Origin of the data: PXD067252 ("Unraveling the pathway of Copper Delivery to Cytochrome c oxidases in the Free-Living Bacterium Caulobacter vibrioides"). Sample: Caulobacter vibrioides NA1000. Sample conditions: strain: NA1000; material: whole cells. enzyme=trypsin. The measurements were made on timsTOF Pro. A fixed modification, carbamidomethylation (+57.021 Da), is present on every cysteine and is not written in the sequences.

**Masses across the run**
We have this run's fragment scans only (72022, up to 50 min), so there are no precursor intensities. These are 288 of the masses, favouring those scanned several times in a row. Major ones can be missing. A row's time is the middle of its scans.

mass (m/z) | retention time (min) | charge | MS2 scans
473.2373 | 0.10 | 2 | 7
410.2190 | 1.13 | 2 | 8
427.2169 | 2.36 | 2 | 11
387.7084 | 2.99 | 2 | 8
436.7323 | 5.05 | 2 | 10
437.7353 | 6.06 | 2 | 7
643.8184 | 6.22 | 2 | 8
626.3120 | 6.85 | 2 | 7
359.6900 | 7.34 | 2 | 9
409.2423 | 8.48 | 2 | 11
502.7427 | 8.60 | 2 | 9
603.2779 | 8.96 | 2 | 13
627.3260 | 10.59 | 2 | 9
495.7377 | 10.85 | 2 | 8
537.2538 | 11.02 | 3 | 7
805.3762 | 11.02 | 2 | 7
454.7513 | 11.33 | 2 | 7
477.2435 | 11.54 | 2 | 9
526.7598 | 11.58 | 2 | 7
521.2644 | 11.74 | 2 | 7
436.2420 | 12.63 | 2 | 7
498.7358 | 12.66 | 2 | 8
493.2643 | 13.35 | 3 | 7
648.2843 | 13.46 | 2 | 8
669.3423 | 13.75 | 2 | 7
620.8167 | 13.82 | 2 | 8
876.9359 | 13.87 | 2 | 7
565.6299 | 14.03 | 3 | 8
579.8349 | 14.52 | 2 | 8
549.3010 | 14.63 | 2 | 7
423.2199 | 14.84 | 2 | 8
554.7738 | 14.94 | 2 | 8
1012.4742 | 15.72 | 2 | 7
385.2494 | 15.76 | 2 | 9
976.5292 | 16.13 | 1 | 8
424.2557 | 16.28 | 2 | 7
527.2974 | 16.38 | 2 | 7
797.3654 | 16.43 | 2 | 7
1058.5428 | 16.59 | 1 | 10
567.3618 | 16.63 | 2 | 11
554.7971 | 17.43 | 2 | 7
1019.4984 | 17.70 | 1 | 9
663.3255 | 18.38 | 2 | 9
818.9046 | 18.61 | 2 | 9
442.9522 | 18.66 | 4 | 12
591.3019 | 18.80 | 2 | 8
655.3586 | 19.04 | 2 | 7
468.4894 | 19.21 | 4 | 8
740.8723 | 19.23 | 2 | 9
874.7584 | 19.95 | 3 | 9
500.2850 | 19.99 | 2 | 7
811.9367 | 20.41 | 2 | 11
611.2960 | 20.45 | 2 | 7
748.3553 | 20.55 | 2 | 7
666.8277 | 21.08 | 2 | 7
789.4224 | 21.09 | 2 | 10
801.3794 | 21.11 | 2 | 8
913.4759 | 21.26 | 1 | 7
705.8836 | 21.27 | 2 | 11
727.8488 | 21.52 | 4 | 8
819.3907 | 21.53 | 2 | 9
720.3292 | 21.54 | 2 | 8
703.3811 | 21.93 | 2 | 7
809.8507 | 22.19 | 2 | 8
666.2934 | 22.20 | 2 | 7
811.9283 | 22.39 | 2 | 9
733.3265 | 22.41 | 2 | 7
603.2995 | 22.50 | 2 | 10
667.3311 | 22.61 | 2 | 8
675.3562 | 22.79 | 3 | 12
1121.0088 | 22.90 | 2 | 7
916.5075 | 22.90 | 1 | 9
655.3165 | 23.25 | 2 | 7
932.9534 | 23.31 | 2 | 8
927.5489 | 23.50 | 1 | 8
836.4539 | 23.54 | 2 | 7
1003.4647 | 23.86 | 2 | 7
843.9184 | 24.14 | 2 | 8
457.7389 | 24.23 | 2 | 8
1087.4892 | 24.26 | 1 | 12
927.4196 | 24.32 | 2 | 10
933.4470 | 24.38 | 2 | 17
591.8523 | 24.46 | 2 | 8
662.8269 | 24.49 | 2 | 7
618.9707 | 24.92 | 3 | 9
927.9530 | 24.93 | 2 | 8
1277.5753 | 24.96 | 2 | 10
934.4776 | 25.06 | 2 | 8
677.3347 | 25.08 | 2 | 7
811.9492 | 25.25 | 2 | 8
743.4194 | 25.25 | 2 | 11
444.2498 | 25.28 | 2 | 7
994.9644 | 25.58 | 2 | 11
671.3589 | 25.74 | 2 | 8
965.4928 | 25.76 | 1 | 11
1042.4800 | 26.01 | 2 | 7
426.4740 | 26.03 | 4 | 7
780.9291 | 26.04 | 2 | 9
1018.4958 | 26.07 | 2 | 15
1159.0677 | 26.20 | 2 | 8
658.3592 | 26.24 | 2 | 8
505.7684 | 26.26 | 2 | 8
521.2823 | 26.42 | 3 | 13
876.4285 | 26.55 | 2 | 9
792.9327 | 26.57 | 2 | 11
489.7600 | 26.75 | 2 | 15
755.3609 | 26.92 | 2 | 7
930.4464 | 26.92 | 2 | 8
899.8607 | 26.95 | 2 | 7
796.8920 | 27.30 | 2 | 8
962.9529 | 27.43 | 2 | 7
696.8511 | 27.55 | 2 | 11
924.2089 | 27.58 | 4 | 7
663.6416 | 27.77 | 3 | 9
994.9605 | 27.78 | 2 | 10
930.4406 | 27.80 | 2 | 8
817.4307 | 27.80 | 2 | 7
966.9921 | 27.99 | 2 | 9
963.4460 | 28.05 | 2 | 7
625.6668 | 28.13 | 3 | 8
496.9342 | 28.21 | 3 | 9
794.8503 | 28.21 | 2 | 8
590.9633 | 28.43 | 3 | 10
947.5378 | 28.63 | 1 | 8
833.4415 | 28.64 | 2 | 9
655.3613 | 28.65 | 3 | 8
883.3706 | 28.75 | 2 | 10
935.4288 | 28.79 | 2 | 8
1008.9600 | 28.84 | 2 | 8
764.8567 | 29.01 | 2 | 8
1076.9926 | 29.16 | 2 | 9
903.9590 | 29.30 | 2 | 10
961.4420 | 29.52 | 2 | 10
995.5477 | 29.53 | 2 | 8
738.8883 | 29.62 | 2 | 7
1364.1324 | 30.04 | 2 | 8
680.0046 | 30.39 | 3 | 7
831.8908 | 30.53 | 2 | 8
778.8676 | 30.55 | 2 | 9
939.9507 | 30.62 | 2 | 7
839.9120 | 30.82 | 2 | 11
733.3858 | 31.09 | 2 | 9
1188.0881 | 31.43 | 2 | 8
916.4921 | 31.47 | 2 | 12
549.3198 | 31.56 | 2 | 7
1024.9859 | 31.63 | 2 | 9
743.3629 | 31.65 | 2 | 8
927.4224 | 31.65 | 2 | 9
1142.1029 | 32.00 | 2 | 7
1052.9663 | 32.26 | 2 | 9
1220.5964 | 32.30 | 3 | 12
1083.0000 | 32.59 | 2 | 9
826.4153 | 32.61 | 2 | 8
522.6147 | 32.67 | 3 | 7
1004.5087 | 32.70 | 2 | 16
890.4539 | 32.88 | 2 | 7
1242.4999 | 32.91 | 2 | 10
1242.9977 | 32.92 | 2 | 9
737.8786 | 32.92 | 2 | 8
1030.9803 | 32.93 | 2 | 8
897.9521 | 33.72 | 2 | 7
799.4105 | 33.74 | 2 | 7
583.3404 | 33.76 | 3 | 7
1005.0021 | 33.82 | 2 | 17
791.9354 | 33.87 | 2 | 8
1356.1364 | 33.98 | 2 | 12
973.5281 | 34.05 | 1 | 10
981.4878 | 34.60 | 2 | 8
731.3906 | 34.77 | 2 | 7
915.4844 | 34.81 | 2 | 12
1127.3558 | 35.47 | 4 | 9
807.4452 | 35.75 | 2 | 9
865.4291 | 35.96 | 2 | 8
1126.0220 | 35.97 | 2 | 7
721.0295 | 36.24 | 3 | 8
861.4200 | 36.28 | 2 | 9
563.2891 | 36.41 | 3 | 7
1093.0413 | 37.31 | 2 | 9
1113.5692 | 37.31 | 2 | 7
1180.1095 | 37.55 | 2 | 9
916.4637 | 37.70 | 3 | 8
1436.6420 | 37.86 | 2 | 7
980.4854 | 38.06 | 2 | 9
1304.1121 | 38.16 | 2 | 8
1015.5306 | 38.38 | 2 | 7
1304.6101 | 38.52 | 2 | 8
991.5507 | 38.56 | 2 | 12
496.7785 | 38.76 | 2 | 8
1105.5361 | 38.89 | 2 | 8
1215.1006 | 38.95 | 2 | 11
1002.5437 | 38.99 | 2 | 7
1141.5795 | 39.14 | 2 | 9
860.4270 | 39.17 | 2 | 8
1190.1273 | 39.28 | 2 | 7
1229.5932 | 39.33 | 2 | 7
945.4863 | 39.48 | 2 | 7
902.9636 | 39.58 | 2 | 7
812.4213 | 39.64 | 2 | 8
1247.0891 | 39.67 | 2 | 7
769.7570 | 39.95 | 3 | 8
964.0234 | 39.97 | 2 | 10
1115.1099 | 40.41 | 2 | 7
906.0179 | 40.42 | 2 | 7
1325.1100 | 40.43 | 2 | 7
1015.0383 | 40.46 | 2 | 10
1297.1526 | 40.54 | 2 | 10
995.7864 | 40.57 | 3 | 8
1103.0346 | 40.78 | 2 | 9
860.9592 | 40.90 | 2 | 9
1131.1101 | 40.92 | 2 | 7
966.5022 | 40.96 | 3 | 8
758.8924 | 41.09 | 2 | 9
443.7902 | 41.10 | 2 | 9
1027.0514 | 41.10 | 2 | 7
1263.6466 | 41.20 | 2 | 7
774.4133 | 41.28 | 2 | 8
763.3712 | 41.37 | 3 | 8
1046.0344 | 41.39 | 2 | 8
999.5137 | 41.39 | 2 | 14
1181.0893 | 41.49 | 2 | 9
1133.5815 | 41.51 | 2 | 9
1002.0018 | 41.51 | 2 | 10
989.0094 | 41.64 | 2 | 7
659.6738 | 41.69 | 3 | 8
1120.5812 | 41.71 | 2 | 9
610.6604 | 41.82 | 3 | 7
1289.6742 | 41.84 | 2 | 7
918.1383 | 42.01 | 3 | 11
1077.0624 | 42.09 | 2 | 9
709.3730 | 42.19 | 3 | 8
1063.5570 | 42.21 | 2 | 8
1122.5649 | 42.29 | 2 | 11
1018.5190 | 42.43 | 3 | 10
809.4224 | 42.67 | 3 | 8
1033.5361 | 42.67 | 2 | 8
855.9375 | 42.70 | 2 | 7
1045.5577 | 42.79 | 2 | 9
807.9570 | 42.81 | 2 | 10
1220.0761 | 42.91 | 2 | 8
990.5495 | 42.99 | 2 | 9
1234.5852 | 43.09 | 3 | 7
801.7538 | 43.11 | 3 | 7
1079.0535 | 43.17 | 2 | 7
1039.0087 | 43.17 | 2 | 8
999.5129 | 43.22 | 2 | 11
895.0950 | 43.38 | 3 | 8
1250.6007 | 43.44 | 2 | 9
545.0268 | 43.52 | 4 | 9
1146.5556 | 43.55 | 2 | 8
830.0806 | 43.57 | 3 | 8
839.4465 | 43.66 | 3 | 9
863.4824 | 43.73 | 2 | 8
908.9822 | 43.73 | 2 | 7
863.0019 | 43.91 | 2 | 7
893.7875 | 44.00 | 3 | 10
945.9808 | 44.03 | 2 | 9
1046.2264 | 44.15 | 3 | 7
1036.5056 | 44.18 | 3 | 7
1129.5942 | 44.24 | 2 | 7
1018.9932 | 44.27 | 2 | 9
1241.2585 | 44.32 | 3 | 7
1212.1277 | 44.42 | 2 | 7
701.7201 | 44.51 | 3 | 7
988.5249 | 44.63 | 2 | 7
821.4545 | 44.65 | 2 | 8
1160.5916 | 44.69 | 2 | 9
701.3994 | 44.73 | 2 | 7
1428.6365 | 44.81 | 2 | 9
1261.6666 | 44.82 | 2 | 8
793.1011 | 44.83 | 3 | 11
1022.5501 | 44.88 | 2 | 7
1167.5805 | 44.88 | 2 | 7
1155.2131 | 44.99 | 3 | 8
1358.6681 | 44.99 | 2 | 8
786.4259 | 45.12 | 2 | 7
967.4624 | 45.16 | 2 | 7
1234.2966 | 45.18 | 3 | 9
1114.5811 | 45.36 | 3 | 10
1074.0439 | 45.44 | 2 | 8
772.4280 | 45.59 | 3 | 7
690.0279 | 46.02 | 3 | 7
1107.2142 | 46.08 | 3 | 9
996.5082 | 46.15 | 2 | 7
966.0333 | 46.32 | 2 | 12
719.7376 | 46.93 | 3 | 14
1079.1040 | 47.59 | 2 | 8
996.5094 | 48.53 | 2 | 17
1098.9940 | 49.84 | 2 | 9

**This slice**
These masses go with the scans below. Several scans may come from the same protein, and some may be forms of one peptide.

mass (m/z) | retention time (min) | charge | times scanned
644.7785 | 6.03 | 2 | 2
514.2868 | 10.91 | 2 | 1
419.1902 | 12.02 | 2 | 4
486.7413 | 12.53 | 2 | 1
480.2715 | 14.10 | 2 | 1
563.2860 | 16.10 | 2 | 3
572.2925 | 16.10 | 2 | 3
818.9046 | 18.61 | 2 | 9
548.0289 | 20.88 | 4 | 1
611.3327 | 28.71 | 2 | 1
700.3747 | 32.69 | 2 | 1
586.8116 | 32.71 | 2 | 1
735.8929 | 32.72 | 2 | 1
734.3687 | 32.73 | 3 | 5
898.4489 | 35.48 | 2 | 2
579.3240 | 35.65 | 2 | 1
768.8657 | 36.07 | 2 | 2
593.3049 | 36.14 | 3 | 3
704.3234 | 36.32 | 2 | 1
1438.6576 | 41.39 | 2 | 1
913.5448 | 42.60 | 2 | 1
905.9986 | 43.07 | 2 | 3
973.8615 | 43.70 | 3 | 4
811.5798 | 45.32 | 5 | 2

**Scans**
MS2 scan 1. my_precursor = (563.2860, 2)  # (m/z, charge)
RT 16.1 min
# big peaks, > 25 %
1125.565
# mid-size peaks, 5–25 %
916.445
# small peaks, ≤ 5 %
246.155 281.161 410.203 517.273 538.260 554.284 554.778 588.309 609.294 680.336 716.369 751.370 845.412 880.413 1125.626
Plausible peptides: unknown

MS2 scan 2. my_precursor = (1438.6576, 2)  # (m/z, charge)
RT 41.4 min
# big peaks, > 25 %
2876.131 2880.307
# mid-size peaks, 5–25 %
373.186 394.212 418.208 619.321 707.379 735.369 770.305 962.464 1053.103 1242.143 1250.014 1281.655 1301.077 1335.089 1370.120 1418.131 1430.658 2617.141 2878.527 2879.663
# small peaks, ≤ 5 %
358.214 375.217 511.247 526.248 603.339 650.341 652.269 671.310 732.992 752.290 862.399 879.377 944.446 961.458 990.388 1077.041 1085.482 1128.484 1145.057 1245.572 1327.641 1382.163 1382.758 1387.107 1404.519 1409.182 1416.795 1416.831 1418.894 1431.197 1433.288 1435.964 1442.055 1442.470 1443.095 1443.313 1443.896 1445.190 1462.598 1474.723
Plausible peptides:
* FKDEVNEVPVGQECGMMFAGFQDIK with an M+1 precursor - 0.60
Protein: Translation initiation factor IF-2 (infB, Q9AC25), if the peptide is right
Marked peaks:
  373.186 b3-H2O
  375.217 y3
  650.341 y5
  707.379 y6
  862.399 b7
  944.446 b8-NH3
  961.458 b8
  962.464 b8 iso1

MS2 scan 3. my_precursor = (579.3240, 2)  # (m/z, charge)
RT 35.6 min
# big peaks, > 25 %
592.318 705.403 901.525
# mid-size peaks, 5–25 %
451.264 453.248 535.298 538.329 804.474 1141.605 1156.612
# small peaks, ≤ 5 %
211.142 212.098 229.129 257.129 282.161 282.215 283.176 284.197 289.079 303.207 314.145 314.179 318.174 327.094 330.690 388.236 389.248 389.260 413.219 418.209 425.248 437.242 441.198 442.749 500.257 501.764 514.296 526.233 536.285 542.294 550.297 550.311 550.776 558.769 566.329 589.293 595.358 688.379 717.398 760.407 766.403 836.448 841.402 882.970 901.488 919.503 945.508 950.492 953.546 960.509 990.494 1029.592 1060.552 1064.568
Plausible peptides:
* GAGAPVIGFNVR - 0.99
Protein: Translation initiation factor IF-2 (infB, Q9AC25)
Marked peaks:
  229.129 a4
  257.129 b4
  388.236 y3
  418.209 GFNV internal
  425.248 a6
  442.749 y8-NH3++
  451.264 y8++
  453.248 b6
  535.298 y4
  542.294 y11-NH3++
  566.329 b7
  592.318 y5
  688.379 y6-NH3
  705.403 y6
  804.474 y7
  901.525 y8
  1029.592 y10

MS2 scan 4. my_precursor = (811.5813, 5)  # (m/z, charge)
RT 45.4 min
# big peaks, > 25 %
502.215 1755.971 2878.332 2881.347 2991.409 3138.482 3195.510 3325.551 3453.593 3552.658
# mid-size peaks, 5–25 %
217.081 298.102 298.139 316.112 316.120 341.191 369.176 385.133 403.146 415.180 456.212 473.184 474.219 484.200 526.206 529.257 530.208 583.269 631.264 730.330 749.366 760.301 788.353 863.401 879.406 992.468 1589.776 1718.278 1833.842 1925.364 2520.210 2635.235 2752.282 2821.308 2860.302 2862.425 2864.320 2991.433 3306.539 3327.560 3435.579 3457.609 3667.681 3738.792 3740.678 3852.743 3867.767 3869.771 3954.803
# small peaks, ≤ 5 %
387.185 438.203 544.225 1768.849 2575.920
Plausible peptides:
* VSEADVEEGFIGADDHDEHMDLRPPVVTIMGHVDHGK - 0.99
Protein: Translation initiation factor IF-2 (infB, Q9AC25)
Marked peaks:
  217.081 SE internal
  298.102 EAD-H2O internal
  298.139 b3-H2O
  316.112 EAD internal
  341.191 y3
  369.176 b4-H2O
  387.185 b4
  403.146 SEAD internal
  415.180 EADV internal
  438.203 y4-H2O
  456.212 y4
  473.184 DVEE internal
  474.219 a5
  484.200 b5-H2O
  502.215 b5
  583.269 b6-H2O
  730.330 b7
  749.366 y7
  1718.278 y31-H2O++
  1755.971 y16
  1925.364 y35-H2O++
  2520.210 y22
  2635.235 y23
  2821.308 y25
  2860.302 y26-H2O
  2878.332 y26
  2991.409 y27
  3138.482 y28
  3195.510 y29
  3306.539 y30-H2O
  3435.579 y31-H2O
  3453.593 y31
  3552.658 y32
  3667.681 y33
  3867.767 y35
  3954.803 y36

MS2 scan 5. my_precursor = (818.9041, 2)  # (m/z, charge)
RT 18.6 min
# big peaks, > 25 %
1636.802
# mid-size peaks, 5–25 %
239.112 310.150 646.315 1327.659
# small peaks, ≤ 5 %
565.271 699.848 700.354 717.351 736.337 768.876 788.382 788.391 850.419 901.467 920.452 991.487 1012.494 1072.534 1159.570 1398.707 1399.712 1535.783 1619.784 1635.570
Plausible peptides:
* THAPASGNLAAPSSAER - 0.99
Protein: Translation initiation factor IF-2 (infB, Q9AC25)
Marked peaks:
  239.112 b2
  310.150 b3
  565.271 b6
  646.315 y6
  699.848 y15++
  700.354 y15++ iso1
  717.351 y7
  736.337 b8
  788.391 y8
  901.467 y9
  920.452 b10
  991.487 b11
  1072.534 y11
  1159.570 y12
  1327.659 y14
  1398.707 y15
  1399.712 y15 iso1
  1636.802 prec

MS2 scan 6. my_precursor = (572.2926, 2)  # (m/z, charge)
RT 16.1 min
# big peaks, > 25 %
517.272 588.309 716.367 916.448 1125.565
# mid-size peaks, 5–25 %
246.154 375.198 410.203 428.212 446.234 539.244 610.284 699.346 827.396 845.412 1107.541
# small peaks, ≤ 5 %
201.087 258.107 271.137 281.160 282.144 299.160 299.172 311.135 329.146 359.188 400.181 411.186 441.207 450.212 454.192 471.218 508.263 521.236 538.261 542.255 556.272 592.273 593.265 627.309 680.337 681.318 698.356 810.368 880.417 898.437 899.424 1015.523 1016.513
Plausible peptides:
* QVAEQAAAEAR - 0.99
Protein: Translation initiation factor IF-2 (infB, Q9AC25)
Marked peaks:
  201.087 AE internal
  246.154 y2
  258.107 EQ internal
  271.137 QAA internal
  281.160 b3-H2O
  282.144 b3-NH3
  299.172 b3
  311.135 AEQ-H2O internal
  329.146 AEQ internal
  375.198 y3
  400.181 AEQA internal
  410.203 b4-H2O
  411.186 b4-NH3
  428.212 b4
  446.234 y4
  450.212 y9-NH3++
  508.263 y10++
  517.272 y5
  538.261 b5-H2O
  539.244 b5-NH3
  556.272 b5
  588.309 y6
  610.284 b6-NH3
  627.309 b6
  680.337 b7-H2O
  681.318 b7-NH3
  699.346 y7-NH3
  716.367 y7
  827.396 y8-H2O
  845.412 y8
  880.417 b9-H2O
  899.424 y9-NH3
  916.448 y9
  1015.523 y10

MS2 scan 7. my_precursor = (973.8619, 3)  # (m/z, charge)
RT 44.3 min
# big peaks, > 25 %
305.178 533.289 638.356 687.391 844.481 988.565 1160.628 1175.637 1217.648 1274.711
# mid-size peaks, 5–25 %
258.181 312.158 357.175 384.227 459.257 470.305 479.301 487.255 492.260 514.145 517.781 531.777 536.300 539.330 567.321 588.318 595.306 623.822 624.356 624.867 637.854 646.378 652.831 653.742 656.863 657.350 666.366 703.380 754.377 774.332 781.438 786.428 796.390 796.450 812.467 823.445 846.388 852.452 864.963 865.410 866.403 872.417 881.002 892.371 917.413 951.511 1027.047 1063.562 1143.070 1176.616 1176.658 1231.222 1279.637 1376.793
Plausible peptides:
* VVNELLQHEIVVESLGGDTQLIEVSAK - 0.45
* VVNELLQHEIVVESLGGDTQIIEVSAK - 0.45
The I/L forms fit the peaks equally well.
Protein: Translation initiation factor IF-2 (infB, Q9AC25)
Marked peaks, taking the likeliest candidate:
  305.178 y3
  357.175 NEL internal
  531.777 b9++
  533.289 y5
  588.318 b10++
  637.854 b11++
  646.378 y6
  656.863 y13-H2O++
  657.350 y13-NH3++
  687.391 b12++
  786.428 b14-H2O++
  796.450 b7
  823.445 y16++
  988.565 y9
  1160.628 y11
  1175.637 b10
  1217.648 y12
  1274.711 b11

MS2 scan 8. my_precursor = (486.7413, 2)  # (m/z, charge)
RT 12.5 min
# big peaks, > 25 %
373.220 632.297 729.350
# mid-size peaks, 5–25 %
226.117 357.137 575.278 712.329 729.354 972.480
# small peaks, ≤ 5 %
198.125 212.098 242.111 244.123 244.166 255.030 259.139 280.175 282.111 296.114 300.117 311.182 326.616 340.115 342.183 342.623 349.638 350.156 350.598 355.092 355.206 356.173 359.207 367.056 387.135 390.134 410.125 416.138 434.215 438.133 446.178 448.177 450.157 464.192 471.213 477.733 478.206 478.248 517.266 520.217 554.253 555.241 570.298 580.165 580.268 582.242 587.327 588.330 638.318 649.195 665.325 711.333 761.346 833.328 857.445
Plausible peptides:
* DKPGSDPTR - 0.99
Protein: Translation initiation factor IF-2 (infB, Q9AC25)
Marked peaks:
  226.117 b2-H2O
  259.139 y2-NH3
  282.111 SDP-H2O internal
  300.117 SDP internal
  355.206 y3-H2O
  356.173 y7-H2O++
  373.220 y3
  471.213 y4-NH3
  477.733 prec-H2O++
  555.241 PGSDPT internal
  575.278 y5
  632.297 y6
  711.333 y7-H2O
  712.329 y7-NH3
  729.354 y7
  857.445 y8
  972.480 prec

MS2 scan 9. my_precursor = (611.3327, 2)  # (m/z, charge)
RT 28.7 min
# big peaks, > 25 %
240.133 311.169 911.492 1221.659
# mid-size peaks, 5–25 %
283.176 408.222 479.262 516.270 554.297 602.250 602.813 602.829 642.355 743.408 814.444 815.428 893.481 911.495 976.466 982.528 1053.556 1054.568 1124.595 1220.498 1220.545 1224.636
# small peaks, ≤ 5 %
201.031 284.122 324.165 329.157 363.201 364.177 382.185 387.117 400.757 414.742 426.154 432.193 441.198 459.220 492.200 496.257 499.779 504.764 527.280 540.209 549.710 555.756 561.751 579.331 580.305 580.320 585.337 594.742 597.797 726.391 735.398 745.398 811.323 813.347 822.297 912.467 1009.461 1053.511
Plausible peptides:
* PAAAPATPEIQR - 0.99
Protein: Translation initiation factor IF-2 (infB, Q9AC25)
Marked peaks:
  240.133 b3
  283.176 a4
  311.169 b4
  363.201 y6-H2O++
  408.222 b5
  479.262 b6
  527.280 y10++
  554.297 y11-NH3++
  580.305 b7
  602.813 prec-NH3++
  642.355 y5
  726.391 y6-NH3
  743.408 y6
  814.444 y7
  893.481 y8-H2O
  911.495 y8
  982.528 y9
  1053.556 y10
  1054.568 y10 iso1
  1124.595 y11
  1221.659 prec

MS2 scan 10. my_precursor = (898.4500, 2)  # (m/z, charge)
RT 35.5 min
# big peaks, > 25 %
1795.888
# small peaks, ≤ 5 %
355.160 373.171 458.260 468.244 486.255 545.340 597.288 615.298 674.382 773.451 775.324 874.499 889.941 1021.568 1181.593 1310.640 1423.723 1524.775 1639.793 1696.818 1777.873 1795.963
Plausible peptides:
* VGDTIECFTVEEIKR - 0.99
Protein: Translation initiation factor IF-2 (infB, Q9AC25)
Marked peaks:
  355.160 b4-H2O
  373.171 b4
  458.260 a5
  468.244 b5-H2O
  486.255 b5
  545.340 y4
  597.288 b6-H2O
  615.298 b6
  674.382 y5
  773.451 y6
  775.324 b7
  874.499 y7
  889.941 prec-NH3++
  1021.568 y8
  1181.593 y9
  1310.640 y10
  1423.723 y11
  1524.775 y12
  1639.793 y13
  1696.818 y14
  1795.888 prec

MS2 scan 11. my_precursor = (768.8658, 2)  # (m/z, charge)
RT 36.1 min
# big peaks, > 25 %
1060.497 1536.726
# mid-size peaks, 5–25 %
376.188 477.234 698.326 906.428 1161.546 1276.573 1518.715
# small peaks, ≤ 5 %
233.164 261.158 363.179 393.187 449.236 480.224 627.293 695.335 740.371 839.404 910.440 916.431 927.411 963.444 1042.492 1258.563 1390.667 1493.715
Plausible peptides:
* FLDTPGHAAFSSMR - 0.99
Protein: Translation initiation factor IF-2 (infB, Q9AC25)
Marked peaks:
  233.164 a2
  261.158 b2
  363.179 PGHA internal
  376.188 b3
  393.187 y3
  449.236 a4
  477.234 b4
  480.224 y4
  627.293 y5
  695.335 y13++
  698.326 y6
  839.404 b8
  906.428 y8
  910.440 b9
  963.444 y9
  1042.492 y10-H2O
  1060.497 y10
  1161.546 y11
  1258.563 y12-H2O
  1276.573 y12
  1536.726 prec

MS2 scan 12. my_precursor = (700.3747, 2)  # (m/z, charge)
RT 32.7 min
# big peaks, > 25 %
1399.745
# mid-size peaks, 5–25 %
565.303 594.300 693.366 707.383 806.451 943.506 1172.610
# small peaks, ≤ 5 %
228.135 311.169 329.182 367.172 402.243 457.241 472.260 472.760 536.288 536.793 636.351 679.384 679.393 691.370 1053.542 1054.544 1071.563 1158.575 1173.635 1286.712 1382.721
Plausible peptides:
* GGITQHIGAYQVR - 0.99
Protein: Translation initiation factor IF-2 (infB, Q9AC25)
Marked peaks:
  228.135 b3
  311.169 b4-H2O
  329.182 b4
  367.172 TQH internal
  402.243 y3
  457.241 b5
  472.260 y8++
  472.760 y8++ iso1
  536.288 y9++
  536.793 y9++ iso1
  565.303 y4
  594.300 b6
  636.351 y5
  679.384 a7
  691.370 prec-H2O++
  693.366 y6
  707.383 b7
  806.451 y7
  943.506 y8
  1054.544 y9-NH3
  1071.563 y9
  1172.610 y10
  1399.745 prec

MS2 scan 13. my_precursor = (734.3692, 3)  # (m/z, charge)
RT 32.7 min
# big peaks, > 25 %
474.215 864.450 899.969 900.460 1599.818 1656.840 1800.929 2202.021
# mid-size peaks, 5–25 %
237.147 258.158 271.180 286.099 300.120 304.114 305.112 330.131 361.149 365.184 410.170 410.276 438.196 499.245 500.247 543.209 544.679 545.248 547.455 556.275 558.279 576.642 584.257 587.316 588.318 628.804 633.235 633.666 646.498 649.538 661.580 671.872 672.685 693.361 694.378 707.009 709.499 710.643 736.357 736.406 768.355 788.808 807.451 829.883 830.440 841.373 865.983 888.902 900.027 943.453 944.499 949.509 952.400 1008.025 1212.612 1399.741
Plausible peptides:
* STDVAAGEAGGITQHIGAYQVR - 0.90
Protein: Translation initiation factor IF-2 (infB, Q9AC25)
Marked peaks:
  286.099 b3-H2O
  304.114 b3
  474.215 b5
  545.248 b6
  584.257 b7-H2O
  671.872 y12++
  693.361 y6
  841.373 b10-H2O
  864.450 y17++
  899.969 y18++
  949.509 y19++
  1399.741 y13
  1599.818 y15
  1656.840 y16

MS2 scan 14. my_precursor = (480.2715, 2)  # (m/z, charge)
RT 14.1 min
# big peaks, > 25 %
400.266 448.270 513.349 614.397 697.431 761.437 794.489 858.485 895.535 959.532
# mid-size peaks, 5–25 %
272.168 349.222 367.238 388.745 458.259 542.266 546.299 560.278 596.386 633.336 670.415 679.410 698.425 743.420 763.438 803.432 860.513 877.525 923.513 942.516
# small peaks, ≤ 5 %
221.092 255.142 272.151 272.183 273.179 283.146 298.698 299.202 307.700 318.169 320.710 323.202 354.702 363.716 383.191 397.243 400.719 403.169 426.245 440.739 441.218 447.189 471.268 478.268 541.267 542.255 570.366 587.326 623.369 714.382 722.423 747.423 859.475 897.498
Plausible peptides:
* TPM(ox)TLKPR - 0.99
Protein: Translation initiation factor IF-2 (infB, Q9AC25)
Marked peaks:
  255.142 y2-NH3
  272.168 y2
  298.698 y5-H2O++
  307.700 y5++
  383.191 b4-CH4SO
  400.266 y3
  447.189 b4
  448.270 prec-CH4SO++
  471.268 prec-H2O++
  513.349 y4
  542.266 b5-H2O
  560.278 b5
  596.386 y5-H2O
  614.397 y5
  697.431 y6-CH4SO
  743.420 y6-H2O
  761.437 y6
  794.489 y7-CH4SO
  858.485 y7
  959.532 prec

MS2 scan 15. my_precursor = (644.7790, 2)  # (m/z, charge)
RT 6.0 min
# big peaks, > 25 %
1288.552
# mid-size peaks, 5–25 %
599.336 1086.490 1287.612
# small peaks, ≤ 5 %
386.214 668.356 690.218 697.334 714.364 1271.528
Plausible peptides:
* SDENEN(deam)GRPGGR - 0.90
Protein: Translation initiation factor IF-2 (infB, Q9AC25)
Marked peaks:
  386.214 y4
  599.336 y6
  690.218 b6
  697.334 y7-NH3
  714.364 y7
  1086.490 y10
  1288.552 prec

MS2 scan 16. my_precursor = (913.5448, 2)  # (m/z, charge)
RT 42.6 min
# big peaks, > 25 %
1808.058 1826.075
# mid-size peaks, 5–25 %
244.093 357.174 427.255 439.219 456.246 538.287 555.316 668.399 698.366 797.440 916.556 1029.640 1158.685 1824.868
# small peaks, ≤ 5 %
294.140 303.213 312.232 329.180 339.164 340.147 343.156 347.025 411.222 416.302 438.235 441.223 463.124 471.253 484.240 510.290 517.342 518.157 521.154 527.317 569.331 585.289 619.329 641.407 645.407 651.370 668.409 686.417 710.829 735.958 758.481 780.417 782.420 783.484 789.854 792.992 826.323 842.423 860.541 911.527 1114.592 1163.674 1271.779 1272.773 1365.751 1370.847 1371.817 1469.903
Plausible peptides:
* QDIVVLELGTLQTLKR - 0.99
Protein: Translation initiation factor IF-2 (infB, Q9AC25)
Marked peaks:
  244.093 b2
  303.213 y2
  329.180 a3
  339.164 b3-H2O
  340.147 b3-NH3
  357.174 b3
  416.302 y3
  427.255 DIVV internal
  438.235 b4-H2O
  439.219 b4-NH3
  456.246 b4
  517.342 y4
  527.317 a5
  538.287 b5-NH3
  555.316 b5
  645.407 y5
  651.370 b6-NH3
  668.399 b6
  758.481 y6
  780.417 b7-NH3
  783.484 y14-NH3++
  797.440 b7
  916.556 y8
  1029.640 y9
  1158.685 y10
  1163.674 b11-H2O
  1271.779 y11
  1272.773 y11 iso1
  1370.847 y12
  1469.903 y13
  1826.075 prec

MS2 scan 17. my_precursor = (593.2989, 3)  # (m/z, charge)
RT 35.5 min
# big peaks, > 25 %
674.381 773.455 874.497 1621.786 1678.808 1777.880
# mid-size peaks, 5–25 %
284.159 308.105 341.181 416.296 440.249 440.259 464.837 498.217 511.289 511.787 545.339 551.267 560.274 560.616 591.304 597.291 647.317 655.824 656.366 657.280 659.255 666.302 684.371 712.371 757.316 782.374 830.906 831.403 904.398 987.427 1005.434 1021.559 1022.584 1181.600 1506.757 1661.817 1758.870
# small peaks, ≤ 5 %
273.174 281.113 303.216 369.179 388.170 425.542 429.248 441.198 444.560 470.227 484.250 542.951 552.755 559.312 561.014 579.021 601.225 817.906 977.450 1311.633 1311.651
Relative to scan 10, this peptide measures about 18.01 Da lighter. Recurring here: scan 10's y4, y5, y6, y7, y8 and y9. Shifted by that mass: that scan's b6 to 597.291, b7 to 757.316, y12 to 1506.757, y13 to 1621.786, y14 to 1678.808.
Plausible peptides:
* VGDT(-h2o)IECFTVEEIKR - 0.70
* VGD(-h2o)TIECFTVEEIKR - 0.20
Too few site-determining ions to place the modification firmly.
Protein: Translation initiation factor IF-2 (infB, Q9AC25)
Marked peaks, taking the likeliest candidate:
  273.174 y4++
  303.216 y2
  308.105 CF internal
  369.179 GDT(-h2o)I internal
  416.296 y3
  441.198 DT(-h2o)IE internal
  511.289 y8++
  511.787 y8++ iso1
  545.339 y4
  560.274 y14+++
  591.304 y9++
  597.291 b6
  647.317 y10-NH3++
  655.824 y10++
  656.366 y5-H2O
  674.381 y5
  712.371 y11++
  757.316 b7
  773.455 y6
  830.906 y14-H2O++
  831.403 y14-NH3++
  874.497 y7
  904.398 b8
  987.427 b9-H2O
  1005.434 b9
  1021.559 y8
  1181.600 y9
  1506.757 y12
  1621.786 y13
  1678.808 y14
  1777.880 prec

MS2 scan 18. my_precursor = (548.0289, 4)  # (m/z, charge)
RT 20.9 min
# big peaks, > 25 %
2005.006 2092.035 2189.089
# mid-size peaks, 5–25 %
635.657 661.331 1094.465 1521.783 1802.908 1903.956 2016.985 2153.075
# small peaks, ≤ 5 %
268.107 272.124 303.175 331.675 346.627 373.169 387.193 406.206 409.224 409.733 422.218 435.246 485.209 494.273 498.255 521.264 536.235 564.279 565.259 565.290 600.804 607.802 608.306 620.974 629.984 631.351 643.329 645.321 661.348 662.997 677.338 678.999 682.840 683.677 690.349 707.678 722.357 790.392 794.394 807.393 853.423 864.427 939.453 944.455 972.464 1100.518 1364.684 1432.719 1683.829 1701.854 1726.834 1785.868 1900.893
Plausible peptides:
* PSTTTYRPAPQGDRPFNQR - 0.99
Protein: Translation initiation factor IF-2 (infB, Q9AC25)
Marked peaks:
  303.175 y2
  387.193 b4
  409.224 y6++
  564.279 y4
  600.804 b11++
  607.802 y10++
  643.329 y11++
  661.348 y5
  682.840 y12-H2O++
  807.393 b7
  972.464 y8-NH3
  1100.518 y9-NH3
  1364.684 y12-H2O
  1521.783 y13-NH3
  1683.829 y14-H2O
  1701.854 y14
  1785.868 y15-NH3
  1802.908 y15
  1903.956 y16
  2005.006 y17
  2092.035 y18
  2189.089 prec

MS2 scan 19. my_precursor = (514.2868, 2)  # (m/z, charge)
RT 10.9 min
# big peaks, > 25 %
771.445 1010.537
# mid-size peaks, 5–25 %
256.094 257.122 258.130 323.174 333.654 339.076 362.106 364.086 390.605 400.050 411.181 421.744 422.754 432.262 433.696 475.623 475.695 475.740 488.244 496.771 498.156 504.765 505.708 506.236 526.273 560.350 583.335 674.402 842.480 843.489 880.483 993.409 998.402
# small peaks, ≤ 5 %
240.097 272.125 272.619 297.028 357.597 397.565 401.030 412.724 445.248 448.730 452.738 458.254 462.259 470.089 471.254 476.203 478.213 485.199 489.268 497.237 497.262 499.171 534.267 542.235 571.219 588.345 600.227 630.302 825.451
Plausible peptides:
* NAAPNKAVSR - 0.99
Protein: Translation initiation factor IF-2 (infB, Q9AC25)
Marked peaks:
  240.097 b3-NH3
  257.122 b3
  421.744 y8++
  432.262 y4
  560.350 y5
  674.402 y6
  771.445 y7
  825.451 y8-NH3
  842.480 y8

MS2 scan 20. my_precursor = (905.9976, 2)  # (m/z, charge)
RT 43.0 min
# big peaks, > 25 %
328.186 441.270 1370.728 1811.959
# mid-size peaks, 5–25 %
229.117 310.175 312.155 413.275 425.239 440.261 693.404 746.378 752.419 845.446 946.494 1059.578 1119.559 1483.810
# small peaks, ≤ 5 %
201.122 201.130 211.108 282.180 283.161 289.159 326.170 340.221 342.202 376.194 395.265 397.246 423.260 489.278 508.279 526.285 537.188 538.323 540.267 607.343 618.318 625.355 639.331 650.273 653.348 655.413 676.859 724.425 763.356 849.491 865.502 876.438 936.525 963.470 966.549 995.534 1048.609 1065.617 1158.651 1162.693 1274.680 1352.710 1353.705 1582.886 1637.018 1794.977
Plausible peptides:
* EVVIPDVITVQELSNR - 0.99
Protein: Translation initiation factor IF-2 (infB, Q9AC25)
Marked peaks:
  201.122 a2
  211.108 b2-H2O
  229.117 b2
  289.159 y2
  310.175 b3-H2O
  312.155 PDV internal
  326.170 IPD internal
  328.186 b3
  376.194 y3
  413.275 a4
  423.260 b4-H2O
  425.239 VIPD internal
  441.270 b4
  489.278 y4
  526.285 PDVIT internal
  538.323 b5
  618.318 y5
  625.355 a6
  653.348 b6
  676.859 y12-H2O++
  724.425 a7
  746.378 y6
  752.419 b7
  845.446 y7
  865.502 b8
  946.494 y8
  966.549 b9
  1059.578 y9
  1065.617 b10
  1158.651 y10
  1352.710 y12-H2O
  1353.705 y12-NH3
  1370.728 y12
  1483.810 y13
  1582.886 y14

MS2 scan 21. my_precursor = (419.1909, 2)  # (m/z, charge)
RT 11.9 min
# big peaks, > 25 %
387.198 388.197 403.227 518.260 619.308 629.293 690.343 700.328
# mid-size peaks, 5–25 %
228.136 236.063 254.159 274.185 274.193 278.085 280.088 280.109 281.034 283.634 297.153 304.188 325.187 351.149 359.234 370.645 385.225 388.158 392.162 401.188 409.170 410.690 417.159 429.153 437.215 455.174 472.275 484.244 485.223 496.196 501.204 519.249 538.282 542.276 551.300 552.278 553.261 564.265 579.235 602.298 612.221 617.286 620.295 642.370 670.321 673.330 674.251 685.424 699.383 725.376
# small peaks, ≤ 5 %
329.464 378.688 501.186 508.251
Plausible peptides:
* M(ox)ATDEVR - 0.99
Protein: Translation initiation factor IF-2 (infB, Q9AC25)
Marked peaks:
  274.185 y2
  385.225 y3-H2O
  403.227 y3
  417.159 ATDE internal
  518.260 y4
  619.308 y5
  690.343 y6

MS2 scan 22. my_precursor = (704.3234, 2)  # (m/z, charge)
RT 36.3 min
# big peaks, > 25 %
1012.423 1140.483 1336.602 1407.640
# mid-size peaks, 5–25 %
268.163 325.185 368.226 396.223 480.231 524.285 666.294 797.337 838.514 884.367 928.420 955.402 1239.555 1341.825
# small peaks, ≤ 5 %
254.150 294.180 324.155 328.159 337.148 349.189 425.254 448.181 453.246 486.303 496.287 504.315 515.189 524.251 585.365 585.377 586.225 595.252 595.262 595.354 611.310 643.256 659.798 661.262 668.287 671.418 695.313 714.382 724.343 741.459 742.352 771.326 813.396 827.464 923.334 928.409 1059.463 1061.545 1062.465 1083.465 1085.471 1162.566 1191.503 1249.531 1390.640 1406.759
Plausible peptides:
* APVGAGASMADMMAK - 0.99
Protein: Translation initiation factor IF-2 (infB, Q9AC25)
Marked peaks:
  254.150 PVG internal
  268.163 b3
  325.185 b4
  349.189 y3
  396.223 b5
  425.254 a6
  453.246 b6
  480.231 y4
  496.287 a7
  524.285 b7
  595.262 y5
  611.310 b8
  659.798 y14-H2O++
  666.294 y6
  695.313 prec-H2O++
  724.343 b9-H2O
  742.352 b9
  797.337 y7
  813.396 b10
  884.367 y8
  928.420 b11
  955.402 y9
  1012.423 y10
  1059.463 b12
  1083.465 y11
  1140.483 y12
  1239.555 y13
  1336.602 y14
  1407.640 prec

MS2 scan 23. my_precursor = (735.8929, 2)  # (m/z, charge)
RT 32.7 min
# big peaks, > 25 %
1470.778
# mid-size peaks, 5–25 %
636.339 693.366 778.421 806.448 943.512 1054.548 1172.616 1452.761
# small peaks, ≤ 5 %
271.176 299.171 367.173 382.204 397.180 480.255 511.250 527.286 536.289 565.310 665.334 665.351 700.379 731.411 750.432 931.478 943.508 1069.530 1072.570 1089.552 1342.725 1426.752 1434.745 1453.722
Compared with scan 12, this peptide measures about 71.04 Da heavier. Shared peaks include scan 12's y4, y5, y6, y7, y8, y9++ and y10. Shifted by that mass: scan 12's b3 to 299.171 (b4 here), b6 to 665.334 (b7 here), b7 to 778.421 (b8 here).
Plausible peptides:
* AGGITQHIGAYQVR - 0.99
Protein: Translation initiation factor IF-2 (infB, Q9AC25)
Marked peaks:
  271.176 a4
  299.171 b4
  367.173 TQH internal
  382.204 b5-H2O
  480.255 ITQH internal
  511.250 b6-NH3
  536.289 y9++
  565.310 y4
  636.339 y5
  665.334 b7
  693.366 y6
  700.379 y13++
  778.421 b8
  806.448 y7
  943.512 y8
  1054.548 y9-NH3
  1069.530 b11
  1172.616 y10
  1342.725 y12
  1470.778 prec

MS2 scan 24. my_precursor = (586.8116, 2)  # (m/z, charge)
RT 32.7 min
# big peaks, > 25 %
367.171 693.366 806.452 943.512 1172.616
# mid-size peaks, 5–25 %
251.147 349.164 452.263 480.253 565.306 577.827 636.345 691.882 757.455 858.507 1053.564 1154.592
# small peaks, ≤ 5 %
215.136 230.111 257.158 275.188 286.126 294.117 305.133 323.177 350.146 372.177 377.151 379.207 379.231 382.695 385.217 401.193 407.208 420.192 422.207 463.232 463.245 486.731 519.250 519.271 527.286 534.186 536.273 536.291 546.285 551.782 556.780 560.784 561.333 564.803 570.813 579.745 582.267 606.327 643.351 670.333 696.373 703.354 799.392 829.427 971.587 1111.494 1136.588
Against scan 12, the neutral mass is about 227.13 Da lighter. Recurring here: that scan's y4, y5, y6, y7, y8 and y9++. Shifted by that mass: scan 12's b5 to 230.111 (b2 here), b6 to 367.171 (b3 here), b7 to 480.253 (b4 here).
Plausible peptides:
* TQHIGAYQVR - 0.99
Protein: Translation initiation factor IF-2 (infB, Q9AC25)
Marked peaks:
  230.111 b2
  257.158 y2-NH3
  349.164 b3-H2O
  350.146 b3-NH3
  367.171 b3
  379.207 QHI internal
  385.217 y3-NH3
  452.263 a4
  463.232 b4-NH3
  480.253 b4
  519.271 b5-H2O
  536.291 y9++
  565.306 y4
  636.345 y5
  693.366 y6
  806.452 y7
  943.512 y8
  1172.616 prec

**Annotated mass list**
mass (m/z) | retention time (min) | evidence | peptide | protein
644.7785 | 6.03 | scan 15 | SDENEN(deam)GRPGGR | infB
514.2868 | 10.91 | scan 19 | NAAPNKAVSR | infB
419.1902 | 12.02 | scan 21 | M(ox)ATDEVR | infB
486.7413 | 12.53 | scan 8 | DKPGSDPTR | infB
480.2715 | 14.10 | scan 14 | TPM(ox)TLKPR | infB
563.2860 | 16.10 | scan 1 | unknown | -
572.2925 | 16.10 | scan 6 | QVAEQAAAEAR | infB
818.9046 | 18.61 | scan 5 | THAPASGNLAAPSSAER | infB
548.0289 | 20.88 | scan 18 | PSTTTYRPAPQGDRPFNQR | infB
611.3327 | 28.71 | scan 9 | PAAAPATPEIQR | infB
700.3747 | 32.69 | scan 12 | GGITQHIGAYQVR | infB
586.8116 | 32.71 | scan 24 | TQHIGAYQVR | infB
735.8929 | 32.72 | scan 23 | AGGITQHIGAYQVR | infB
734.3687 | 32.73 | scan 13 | STDVAAGEAGGITQHIGAYQVR | infB
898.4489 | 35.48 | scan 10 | VGDTIECFTVEEIKR | infB
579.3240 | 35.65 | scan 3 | GAGAPVIGFNVR | infB
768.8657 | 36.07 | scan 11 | FLDTPGHAAFSSMR | infB
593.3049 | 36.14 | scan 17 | VGDT(-h2o)IECFTVEEIKR (site uncertain) | infB
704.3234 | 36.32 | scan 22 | APVGAGASMADMMAK | infB
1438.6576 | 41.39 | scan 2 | FKDEVNEVPVGQECGMMFAGFQDIK with an M+1 precursor (uncertain) | infB, if the peptide is right
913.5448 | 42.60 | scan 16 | QDIVVLELGTLQTLKR | infB
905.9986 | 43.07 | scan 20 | EVVIPDVITVQELSNR | infB
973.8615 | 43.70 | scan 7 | VVNELLQHEIVVESLGGDTQLIEVSAK (I or L uncertain) | infB
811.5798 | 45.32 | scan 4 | VSEADVEEGFIGADDHDEHMDLRPPVVTIMGHVDHGK | infB

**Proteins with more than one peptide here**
- Scans 3, 4, 5, 6, 7, 8, 9, 10, 11, 12, 13, 14, 15, 16, 17, 18, 19, 20, 21, 22, 23 and 24: 21 peptides of Translation initiation factor IF-2 (infB, Q9AC25). These scans cover residues 2-21, 51-67, 113-123, 218-236, 322-333, 359-368, 425-440, 484-520, 529-550, 559-572, 618-653, 784-798, 829-835, 856-867, 951-966 and 992-1006 of its 1009 residues. Scan 2 may belong here too.